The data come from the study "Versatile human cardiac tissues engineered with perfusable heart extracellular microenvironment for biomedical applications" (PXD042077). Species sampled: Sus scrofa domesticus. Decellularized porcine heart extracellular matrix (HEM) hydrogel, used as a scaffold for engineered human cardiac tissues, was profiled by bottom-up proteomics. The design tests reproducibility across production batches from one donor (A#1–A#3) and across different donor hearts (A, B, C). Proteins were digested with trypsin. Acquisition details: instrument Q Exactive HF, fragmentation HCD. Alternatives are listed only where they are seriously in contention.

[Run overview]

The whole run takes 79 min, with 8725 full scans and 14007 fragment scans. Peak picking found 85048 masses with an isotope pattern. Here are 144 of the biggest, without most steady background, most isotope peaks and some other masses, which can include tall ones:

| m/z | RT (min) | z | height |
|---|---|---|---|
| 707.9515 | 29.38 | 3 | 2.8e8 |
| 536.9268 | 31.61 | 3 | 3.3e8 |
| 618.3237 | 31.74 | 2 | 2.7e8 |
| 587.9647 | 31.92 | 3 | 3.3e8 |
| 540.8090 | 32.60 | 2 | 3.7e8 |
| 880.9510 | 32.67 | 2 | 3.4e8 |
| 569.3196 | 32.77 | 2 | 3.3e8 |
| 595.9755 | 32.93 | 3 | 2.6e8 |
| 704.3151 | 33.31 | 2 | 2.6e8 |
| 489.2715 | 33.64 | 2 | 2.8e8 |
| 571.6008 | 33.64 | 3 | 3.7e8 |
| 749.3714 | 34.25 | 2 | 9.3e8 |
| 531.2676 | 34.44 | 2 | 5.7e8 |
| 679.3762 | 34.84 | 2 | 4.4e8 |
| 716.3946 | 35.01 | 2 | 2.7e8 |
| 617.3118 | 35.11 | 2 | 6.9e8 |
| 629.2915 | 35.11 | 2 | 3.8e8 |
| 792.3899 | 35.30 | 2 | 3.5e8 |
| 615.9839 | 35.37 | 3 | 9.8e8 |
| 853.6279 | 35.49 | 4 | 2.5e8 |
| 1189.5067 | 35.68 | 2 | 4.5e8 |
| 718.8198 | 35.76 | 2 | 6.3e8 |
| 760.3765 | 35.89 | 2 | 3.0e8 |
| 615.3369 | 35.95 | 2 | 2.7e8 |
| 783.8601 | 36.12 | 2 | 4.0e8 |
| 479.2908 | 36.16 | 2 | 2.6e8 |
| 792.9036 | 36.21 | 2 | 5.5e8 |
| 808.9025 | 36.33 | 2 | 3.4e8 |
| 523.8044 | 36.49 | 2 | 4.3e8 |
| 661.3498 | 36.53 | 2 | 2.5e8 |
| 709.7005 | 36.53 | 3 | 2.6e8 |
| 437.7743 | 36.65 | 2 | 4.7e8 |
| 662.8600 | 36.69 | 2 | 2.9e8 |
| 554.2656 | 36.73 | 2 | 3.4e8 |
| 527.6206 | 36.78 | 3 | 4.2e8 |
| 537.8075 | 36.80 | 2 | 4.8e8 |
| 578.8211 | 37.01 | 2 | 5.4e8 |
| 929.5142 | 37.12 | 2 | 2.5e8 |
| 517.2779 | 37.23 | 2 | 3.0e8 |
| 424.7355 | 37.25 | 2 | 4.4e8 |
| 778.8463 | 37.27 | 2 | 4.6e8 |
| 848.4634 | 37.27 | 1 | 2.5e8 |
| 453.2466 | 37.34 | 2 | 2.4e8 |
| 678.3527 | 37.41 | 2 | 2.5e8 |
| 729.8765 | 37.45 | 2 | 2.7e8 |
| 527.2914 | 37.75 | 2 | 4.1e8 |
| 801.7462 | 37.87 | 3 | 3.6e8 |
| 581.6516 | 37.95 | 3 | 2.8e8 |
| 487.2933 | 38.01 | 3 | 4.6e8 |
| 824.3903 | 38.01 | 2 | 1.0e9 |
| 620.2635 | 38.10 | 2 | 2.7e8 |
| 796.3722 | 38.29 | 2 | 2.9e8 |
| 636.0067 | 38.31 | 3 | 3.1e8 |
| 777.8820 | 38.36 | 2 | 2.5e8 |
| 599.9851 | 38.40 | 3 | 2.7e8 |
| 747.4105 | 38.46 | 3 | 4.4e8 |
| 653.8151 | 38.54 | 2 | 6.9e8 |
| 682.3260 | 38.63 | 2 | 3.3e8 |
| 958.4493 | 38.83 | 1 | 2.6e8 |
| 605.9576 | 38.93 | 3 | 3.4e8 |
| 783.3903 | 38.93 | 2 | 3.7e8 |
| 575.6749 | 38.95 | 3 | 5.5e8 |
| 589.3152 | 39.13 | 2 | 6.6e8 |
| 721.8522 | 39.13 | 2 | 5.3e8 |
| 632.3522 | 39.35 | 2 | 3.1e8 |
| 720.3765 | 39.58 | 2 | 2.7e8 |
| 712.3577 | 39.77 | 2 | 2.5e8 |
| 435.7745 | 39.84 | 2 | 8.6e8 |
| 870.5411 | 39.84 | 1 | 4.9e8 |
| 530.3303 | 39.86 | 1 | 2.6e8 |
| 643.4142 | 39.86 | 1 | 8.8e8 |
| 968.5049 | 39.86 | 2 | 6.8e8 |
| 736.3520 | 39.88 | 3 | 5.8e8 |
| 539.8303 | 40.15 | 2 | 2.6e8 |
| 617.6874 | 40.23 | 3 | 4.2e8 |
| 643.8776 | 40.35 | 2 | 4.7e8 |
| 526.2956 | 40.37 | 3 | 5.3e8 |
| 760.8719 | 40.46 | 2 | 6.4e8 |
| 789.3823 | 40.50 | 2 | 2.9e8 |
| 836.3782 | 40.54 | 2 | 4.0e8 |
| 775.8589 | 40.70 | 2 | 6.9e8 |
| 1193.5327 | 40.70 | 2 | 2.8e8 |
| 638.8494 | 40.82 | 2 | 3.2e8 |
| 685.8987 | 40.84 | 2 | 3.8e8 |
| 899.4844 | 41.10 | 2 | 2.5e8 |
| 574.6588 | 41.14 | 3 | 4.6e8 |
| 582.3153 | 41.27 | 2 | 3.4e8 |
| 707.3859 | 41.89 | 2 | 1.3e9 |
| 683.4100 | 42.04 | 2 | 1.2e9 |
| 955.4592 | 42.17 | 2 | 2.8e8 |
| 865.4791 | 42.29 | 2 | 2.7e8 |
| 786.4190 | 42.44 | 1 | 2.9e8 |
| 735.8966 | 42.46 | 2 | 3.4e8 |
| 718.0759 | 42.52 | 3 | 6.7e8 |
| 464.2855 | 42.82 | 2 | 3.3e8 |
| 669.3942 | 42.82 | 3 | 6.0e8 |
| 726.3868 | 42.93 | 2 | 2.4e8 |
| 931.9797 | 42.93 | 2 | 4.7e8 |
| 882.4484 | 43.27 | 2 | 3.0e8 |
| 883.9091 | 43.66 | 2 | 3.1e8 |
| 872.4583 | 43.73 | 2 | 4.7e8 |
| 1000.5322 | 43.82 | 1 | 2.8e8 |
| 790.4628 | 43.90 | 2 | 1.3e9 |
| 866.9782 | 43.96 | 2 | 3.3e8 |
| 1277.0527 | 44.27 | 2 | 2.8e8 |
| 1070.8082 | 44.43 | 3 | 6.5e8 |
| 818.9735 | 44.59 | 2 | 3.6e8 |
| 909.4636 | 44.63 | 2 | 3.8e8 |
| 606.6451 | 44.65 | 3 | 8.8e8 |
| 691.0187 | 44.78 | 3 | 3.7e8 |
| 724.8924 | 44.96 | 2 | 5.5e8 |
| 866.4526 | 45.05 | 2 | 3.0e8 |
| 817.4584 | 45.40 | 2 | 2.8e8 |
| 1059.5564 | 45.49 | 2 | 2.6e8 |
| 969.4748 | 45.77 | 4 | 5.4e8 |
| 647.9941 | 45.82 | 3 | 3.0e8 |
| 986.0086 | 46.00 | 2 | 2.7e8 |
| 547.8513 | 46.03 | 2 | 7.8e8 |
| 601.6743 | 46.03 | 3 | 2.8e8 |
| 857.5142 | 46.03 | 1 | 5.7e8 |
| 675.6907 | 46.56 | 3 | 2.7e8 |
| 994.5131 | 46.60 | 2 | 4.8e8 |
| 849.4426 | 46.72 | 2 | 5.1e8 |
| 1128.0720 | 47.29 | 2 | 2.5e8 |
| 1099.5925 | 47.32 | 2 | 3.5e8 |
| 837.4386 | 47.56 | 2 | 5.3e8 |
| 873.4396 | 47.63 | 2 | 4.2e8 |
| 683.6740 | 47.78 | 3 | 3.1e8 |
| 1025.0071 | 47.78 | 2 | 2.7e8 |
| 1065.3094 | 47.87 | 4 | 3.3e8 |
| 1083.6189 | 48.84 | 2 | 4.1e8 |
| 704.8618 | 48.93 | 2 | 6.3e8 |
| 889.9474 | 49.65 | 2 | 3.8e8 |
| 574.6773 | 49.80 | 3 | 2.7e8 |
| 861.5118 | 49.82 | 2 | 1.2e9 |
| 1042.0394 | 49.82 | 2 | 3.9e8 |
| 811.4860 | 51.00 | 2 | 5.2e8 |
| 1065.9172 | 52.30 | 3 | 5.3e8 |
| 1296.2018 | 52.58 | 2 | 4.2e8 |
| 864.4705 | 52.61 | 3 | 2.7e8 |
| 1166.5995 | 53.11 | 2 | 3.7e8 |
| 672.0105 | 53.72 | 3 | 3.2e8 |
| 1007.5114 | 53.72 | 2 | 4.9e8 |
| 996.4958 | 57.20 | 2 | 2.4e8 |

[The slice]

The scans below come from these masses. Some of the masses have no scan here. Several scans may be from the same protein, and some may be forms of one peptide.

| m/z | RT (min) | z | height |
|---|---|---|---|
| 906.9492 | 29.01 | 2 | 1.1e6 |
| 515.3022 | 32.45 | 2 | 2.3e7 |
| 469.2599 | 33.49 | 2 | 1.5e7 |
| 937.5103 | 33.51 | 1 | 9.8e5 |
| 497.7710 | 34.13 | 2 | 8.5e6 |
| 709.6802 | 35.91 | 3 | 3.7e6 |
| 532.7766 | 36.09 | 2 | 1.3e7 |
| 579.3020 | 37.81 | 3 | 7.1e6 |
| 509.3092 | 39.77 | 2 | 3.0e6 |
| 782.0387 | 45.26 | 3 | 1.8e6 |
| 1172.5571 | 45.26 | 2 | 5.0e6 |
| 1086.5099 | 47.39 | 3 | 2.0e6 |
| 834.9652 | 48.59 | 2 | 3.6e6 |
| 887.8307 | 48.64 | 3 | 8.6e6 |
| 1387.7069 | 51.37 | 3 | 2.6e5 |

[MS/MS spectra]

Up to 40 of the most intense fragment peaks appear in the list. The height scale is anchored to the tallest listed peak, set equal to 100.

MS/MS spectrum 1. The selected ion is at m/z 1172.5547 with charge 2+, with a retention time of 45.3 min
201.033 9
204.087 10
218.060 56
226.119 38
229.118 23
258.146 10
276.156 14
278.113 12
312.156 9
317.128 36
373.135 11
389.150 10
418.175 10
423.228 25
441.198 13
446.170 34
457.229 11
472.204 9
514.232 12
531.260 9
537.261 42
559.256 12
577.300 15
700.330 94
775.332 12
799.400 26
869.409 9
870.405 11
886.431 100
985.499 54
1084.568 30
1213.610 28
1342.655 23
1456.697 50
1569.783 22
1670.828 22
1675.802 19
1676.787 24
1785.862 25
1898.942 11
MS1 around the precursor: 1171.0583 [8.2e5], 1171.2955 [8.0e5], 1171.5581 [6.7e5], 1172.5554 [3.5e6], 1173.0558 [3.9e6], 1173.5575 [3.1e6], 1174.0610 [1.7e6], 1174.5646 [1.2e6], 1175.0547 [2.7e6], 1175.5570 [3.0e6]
Proposed sequence: GC(cam)VELDTLNEEVVSVYNFEK
Est. probability: 99%
Runners-up: n/a
Interpreted peaks: y7 = 886.43, y5 = 700.33, b2 = 218.06, y8 = 985.50, y12 = 1456.70, b3 = 317.13, b4 = 446.17, y9 = 1084.57, y10 = 1213.61, y6 = 799.40, y15 = 1785.86, y3 = 423.23, y11 = 1342.66, internal-VE = 229.12, y14 = 1670.83, y13 = 1569.78, y2 = 276.16, b7 = 775.33, b5 = 559.26, internal-YN = 278.11, b8-H2O = 870.41, y16 = 1898.94, internal-NEE = 373.14, internal-VELD = 457.23, internal-C(cam)VE = 389.15, a4 = 418.18, y2-H2O = 258.15, internal-NEEV = 472.20, a5 = 531.26, y7-NH3 = 869.41

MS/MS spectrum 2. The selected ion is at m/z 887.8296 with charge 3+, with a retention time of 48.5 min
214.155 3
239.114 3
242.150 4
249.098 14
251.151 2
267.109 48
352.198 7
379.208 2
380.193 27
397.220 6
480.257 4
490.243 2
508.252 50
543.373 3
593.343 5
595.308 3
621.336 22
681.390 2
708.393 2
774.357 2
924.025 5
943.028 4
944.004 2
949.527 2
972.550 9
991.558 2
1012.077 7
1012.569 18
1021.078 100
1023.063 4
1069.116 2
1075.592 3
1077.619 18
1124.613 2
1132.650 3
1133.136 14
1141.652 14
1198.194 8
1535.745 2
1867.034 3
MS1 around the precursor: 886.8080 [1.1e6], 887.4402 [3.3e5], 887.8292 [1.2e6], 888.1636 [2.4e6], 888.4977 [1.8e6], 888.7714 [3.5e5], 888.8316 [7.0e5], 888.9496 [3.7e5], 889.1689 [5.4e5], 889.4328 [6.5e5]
Proposed sequence: (ac)-SHIQIPPGLTELLQGYTVEVLRR
Est. probability: 90%
Runners-up: n/a
Interpreted peaks: y18++ = 1021.08, b4 = 508.25, b2 = 267.11, b3 = 380.19, b5 = 621.34, y18-NH3++ = 1012.57, y19++ = 1077.62, b2-H2O = 249.10, y20-NH3++ = 1133.14, y20++ = 1141.65, y17++ = 972.55, y21++ = 1198.19, a3 = 352.20, y18-H2O++ = 1012.08, a5 = 593.34, y16++ = 924.03, internal-IQ = 242.15, a4 = 480.26, y9-NH3 = 1075.59, internal-IQ-CO = 214.16, y4 = 543.37, internal-PPGLTE = 595.31, a2 = 239.11, y20-H2O++ = 1132.65, b4-H2O = 490.24, internal-HIQ = 379.21, y19-NH3++ = 1069.12, internal-HI = 251.15

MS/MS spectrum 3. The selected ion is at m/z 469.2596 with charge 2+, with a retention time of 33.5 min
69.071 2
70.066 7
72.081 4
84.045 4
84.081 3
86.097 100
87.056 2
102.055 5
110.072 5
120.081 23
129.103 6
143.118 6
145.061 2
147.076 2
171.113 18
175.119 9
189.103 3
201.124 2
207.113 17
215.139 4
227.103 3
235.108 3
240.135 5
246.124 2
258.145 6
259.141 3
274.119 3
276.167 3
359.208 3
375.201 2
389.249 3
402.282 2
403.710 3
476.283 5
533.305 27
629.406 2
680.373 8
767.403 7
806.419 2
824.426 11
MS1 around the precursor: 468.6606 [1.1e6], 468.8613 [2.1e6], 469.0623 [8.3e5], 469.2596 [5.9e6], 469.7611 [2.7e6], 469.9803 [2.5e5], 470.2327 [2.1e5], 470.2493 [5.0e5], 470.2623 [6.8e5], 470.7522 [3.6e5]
Proposed sequence: LGSFGSITR
Est. probability: 99%
Runners-up: n/a
Interpreted peaks: imm(L/I) = 86.10, y5 = 533.31, imm(F) = 120.08, b2 = 171.11, internal-SF-CO = 207.11, y8 = 824.43, y1 = 175.12, y6 = 680.37, y7 = 767.40, b3 = 258.15, a2 = 143.12, y4 = 476.28, b3-H2O = 240.14, internal-IT = 215.14, y2-NH3 = 259.14, y2 = 276.17, y8-H2O++ = 403.71, internal-SF = 235.11, y3 = 389.25, internal-GS = 145.06, y8-H2O = 806.42, y7-H2O++ = 375.20, internal-SI = 201.12

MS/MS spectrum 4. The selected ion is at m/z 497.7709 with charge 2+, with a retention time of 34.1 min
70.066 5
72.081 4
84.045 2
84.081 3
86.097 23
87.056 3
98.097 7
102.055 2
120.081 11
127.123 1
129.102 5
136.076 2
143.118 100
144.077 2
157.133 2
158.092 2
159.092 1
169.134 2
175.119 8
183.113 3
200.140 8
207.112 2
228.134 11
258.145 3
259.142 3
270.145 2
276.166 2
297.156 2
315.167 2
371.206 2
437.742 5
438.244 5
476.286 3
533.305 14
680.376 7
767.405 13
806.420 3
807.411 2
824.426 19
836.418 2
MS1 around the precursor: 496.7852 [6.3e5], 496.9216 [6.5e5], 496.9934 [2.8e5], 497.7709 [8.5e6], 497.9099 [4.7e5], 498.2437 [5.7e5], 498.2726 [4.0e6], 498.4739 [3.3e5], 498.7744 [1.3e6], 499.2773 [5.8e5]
Against scan 3, this peptide measures about 57.02 Da heavier. Shared peaks include scan 3's y1, y2, y4, y5, y6, y7 and y8. Shifted by that mass: that scan's b2 to 228.13, b3 to 315.17.
Proposed sequence: (cam)-LGSFGSITR
Est. probability: 85%
Runners-up: something else (15%)
Interpreted peaks: a1 = 143.12, imm(L/I) = 86.10, y8 = 824.43, y5 = 533.31, y7 = 767.41, b2 = 228.13, imm(F) = 120.08, a2 = 200.14, y1 = 175.12, y6 = 680.38, y4 = 476.29, internal-GSI = 258.15, y8-H2O = 806.42, y2-NH3 = 259.14, y2 = 276.17, b3-H2O = 297.16, y1-NH3 = 158.09, b3 = 315.17

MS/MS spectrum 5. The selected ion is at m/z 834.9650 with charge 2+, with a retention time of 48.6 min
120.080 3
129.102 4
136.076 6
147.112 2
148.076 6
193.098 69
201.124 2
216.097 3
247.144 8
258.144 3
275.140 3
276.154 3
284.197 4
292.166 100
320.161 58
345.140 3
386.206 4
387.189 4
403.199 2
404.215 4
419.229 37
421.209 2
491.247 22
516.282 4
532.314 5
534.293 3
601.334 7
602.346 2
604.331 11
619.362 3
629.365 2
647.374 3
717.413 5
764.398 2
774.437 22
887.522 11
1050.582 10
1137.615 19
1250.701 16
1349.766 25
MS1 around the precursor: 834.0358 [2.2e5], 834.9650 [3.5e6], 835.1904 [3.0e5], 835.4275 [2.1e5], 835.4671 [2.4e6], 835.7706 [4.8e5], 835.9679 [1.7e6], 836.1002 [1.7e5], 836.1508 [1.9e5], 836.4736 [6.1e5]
Proposed sequence: (cam)-YVVLSYLGLLSQEK
Est. probability: 75%
Runners-up: something else (25%)
Interpreted peaks: a2 = 292.17, a1 = 193.10, b2 = 320.16, b3 = 419.23, y12 = 1349.77, y4 = 491.25, y7 = 774.44, y10 = 1137.62, y11 = 1250.70, y5 = 604.33, y8 = 887.52, y9 = 1050.58, b5-H2O = 601.33, imm(Y) = 136.08, y6 = 717.41, b4 = 532.31, y3-NH3 = 387.19, y3-H2O = 386.21, internal-LGL = 284.20, y3 = 404.22, y1-H2O = 129.10, y2-H2O = 258.14, y2 = 276.15, internal-SQE = 345.14, internal-SQ = 216.10, b6-H2O = 764.40, internal-LS = 201.12, internal-SYLG = 421.21, y1 = 147.11

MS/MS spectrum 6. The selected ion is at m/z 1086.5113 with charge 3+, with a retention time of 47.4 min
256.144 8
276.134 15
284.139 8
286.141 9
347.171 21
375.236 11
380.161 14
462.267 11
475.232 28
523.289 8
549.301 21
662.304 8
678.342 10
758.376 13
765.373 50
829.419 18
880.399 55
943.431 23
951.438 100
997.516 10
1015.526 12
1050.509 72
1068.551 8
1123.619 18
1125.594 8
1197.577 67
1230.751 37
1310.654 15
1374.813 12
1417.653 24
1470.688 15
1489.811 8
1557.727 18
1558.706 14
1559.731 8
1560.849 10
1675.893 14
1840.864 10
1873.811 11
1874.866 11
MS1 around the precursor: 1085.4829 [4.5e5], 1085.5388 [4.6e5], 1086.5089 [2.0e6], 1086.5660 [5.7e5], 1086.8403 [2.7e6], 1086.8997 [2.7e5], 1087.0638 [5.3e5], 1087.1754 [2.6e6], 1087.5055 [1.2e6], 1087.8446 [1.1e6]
Proposed sequence: AGFAQPSGLSVASEDPWSC(cam)LFVADSESSTVR
Est. probability: 99%
Runners-up: n/a
Interpreted peaks: y9 = 951.44, y10 = 1050.51, y11 = 1197.58, y8 = 880.40, y7 = 765.37, b5 = 475.23, b15 = 1417.65, y5 = 549.30, b4 = 347.17, y14 = 1557.73, b9 = 829.42, y12 = 1310.65, b3 = 276.13, y13 = 1470.69, b11 = 1015.53, y3 = 375.24, y4 = 462.27, y16 = 1840.86, b11-H2O = 997.52, y6 = 678.34, internal-VAD = 286.14, internal-PW-CO = 256.14, b12-H2O = 1068.55, internal-PW = 284.14

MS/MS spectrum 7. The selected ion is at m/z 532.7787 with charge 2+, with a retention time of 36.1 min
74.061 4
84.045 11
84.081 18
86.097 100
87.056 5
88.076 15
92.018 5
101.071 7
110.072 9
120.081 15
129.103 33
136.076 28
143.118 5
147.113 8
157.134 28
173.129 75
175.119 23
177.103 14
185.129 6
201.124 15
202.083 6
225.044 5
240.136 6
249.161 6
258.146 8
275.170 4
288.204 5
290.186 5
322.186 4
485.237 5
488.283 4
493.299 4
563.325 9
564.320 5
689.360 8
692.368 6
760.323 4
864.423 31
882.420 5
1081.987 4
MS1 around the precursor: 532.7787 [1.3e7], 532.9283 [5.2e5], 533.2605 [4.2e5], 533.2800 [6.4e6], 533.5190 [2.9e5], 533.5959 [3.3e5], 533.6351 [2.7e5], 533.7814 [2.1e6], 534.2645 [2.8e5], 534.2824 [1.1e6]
Proposed sequence: no peptide assigned

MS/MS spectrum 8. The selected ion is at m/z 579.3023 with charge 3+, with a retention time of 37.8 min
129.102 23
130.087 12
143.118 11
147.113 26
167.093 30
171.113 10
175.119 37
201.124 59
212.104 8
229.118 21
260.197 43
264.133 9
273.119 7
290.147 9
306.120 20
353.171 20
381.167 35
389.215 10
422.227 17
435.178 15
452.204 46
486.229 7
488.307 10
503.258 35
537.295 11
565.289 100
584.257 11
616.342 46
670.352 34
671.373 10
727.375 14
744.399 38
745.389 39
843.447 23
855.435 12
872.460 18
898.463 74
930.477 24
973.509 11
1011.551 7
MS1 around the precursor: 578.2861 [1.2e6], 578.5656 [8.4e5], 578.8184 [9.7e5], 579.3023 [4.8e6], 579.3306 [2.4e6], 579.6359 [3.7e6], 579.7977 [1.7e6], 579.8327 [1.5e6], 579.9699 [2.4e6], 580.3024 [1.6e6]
Proposed sequence: unidentified

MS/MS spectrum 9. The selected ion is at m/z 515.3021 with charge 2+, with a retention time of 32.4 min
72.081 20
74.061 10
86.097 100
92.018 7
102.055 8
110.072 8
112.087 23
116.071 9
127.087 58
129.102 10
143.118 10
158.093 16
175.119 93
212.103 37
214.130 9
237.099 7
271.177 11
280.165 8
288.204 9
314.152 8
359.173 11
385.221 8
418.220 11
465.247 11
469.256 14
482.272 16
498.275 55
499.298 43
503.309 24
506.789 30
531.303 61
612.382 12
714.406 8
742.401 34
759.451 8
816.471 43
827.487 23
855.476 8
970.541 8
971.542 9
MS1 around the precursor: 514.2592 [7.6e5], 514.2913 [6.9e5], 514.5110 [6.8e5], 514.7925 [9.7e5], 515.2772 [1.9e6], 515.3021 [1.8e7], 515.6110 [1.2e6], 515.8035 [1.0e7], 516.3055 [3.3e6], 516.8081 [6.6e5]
Proposed sequence: FNRIPNIR
Est. probability: 45%
Runners-up: FNRINPIR (30%); something else (25%)
Interpreted peaks under the best match: imm(L/I) = 86.10, y1 = 175.12, b4 = 531.30, y4 = 499.30, internal-PN = 212.10, b6 = 742.40, p-NH3++ = 506.79, a4 = 503.31, imm(R-NH3) = 112.09, a7 = 827.49, y4-NH3 = 482.27, y1-NH3 = 158.09, y5 = 612.38, y2-NH3 = 271.18, b3 = 418.22, y2 = 288.20, a6 = 714.41, y3-NH3 = 385.22, b7 = 855.48

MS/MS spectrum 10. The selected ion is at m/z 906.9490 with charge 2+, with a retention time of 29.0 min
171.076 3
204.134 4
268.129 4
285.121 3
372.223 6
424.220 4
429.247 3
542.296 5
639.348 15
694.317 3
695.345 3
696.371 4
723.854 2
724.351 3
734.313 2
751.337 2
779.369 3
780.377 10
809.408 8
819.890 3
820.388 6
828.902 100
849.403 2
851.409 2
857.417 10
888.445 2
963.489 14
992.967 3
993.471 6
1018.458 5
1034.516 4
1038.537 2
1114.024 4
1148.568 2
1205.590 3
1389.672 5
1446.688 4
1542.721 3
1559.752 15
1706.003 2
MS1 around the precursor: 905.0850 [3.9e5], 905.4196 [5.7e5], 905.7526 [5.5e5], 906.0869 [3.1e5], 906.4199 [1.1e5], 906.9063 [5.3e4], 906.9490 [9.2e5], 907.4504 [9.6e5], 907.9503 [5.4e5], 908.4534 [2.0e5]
Proposed sequence: no peptide assigned

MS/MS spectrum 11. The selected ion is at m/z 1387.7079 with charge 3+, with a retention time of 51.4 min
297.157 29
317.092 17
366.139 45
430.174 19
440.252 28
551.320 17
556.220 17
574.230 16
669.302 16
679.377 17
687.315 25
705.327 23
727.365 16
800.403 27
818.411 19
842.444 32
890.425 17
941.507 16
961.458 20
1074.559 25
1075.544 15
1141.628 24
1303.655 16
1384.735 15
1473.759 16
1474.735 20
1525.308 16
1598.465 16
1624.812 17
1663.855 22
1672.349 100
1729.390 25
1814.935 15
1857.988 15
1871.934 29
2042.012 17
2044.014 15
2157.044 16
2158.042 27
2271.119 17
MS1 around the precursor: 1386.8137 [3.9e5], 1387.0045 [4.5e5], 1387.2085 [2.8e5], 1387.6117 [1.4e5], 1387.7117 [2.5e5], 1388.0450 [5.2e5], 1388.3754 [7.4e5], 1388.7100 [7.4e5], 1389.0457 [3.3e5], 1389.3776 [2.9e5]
Proposed sequence: SC(cam)SLSGLLPAQTSLEYALLDAVTQEEKDSLVYQYLQK
Est. probability: 90%
Runners-up: n/a
Interpreted peaks: y29++ = 1672.35, y6 = 842.44, internal-PAQ = 297.16, y15 = 1871.93, y18 M+1 = 2158.04, b8-H2O = 800.40, b7-H2O = 687.32, y9 = 1141.63, b7 = 705.33, y29-NH3++ = 1663.86, b4-H2O = 430.17, b8 = 818.41, y17 = 2042.01, y5 = 679.38, b3-H2O = 317.09, y4 = 551.32, y13-H2O = 1624.81, y18 = 2157.04, y25++ = 1473.76, y7 = 941.51, b6-H2O = 574.23, y11 = 1384.74

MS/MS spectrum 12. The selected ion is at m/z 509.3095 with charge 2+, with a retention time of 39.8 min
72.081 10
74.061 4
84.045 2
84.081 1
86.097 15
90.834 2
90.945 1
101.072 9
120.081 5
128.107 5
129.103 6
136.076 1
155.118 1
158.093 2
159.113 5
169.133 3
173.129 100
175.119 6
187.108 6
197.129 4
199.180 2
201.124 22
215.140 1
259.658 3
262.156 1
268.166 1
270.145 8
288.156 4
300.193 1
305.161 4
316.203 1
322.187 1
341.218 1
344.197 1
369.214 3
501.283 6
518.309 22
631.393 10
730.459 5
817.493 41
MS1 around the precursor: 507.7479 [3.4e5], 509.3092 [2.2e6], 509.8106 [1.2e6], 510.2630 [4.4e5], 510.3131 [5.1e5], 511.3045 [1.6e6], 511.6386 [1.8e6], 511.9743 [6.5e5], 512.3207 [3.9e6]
Proposed sequence: TVSVLPVFR
Est. probability: 99%
Runners-up: n/a
Interpreted peaks: a2 = 173.13, y7 = 817.49, b2 = 201.12, y4 = 518.31, imm(L/I) = 86.10, y5 = 631.39, imm(V) = 72.08, b3-H2O = 270.15, y1 = 175.12, internal-VS = 187.11, y4-NH3 = 501.28, internal-VS-CO = 159.11, imm(F) = 120.08, y6 = 730.46, a1 = 74.06, internal-PV = 197.13, b3 = 288.16, y2-NH3 = 305.16, y4++ = 259.66, b4-H2O = 369.21, internal-PV-CO = 169.13, y1-NH3 = 158.09, internal-SVL = 300.19, y5++ = 316.20, y2 = 322.19, internal-PVF = 344.20

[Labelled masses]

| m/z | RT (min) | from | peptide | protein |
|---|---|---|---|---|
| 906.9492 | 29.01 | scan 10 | no label | - |
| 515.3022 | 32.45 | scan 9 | FNRIPNIR (only a guess) | - |
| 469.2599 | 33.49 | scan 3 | LGSFGSITR | Filamin-C isoform b (A0A480U5F8) |
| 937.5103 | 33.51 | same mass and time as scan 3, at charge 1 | LGSFGSITR | Filamin-C isoform b (A0A480U5F8) |
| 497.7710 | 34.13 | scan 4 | (cam)-LGSFGSITR | Filamin-C isoform b (A0A480U5F8) |
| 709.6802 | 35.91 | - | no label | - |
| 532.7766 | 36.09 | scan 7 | no label | - |
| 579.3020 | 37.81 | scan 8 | no label | - |
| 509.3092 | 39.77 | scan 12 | TVSVLPVFR | NHL repeat-containing protein 2 (A0A8D1FWK4) |
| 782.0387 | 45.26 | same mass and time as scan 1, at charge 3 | GC(cam)VELDTLNEEVVSVYNFEK | Laminin subunit alpha-5 (A0A480MW82) |
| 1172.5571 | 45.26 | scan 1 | GC(cam)VELDTLNEEVVSVYNFEK | Laminin subunit alpha-5 (A0A480MW82) |
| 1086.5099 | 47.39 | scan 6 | AGFAQPSGLSVASEDPWSC(cam)LFVADSESSTVR | NHL repeat-containing protein 2 (A0A8D1FWK4) |
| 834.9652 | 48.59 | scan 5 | (cam)-YVVLSYLGLLSQEK (uncertain) | Bcl-2 Bcl-2 homology region 1-3 domain-containing protein (A0A8D0NLX7), if the peptide is right |
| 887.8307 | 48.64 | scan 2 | (ac)-SHIQIPPGLTELLQGYTVEVLRR | PRKAR2A |
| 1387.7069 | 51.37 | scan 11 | SC(cam)SLSGLLPAQTSLEYALLDAVTQEEKDSLVYQYLQK | NHL repeat-containing protein 2 (A0A8D1FWK4) |

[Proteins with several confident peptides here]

- Scans 6, 11 and 12: 3 peptides of NHL repeat-containing protein 2 (A0A8D1FWK4). These scans cover residues 8-44, 407-437 and 565-573 of its 725 residues.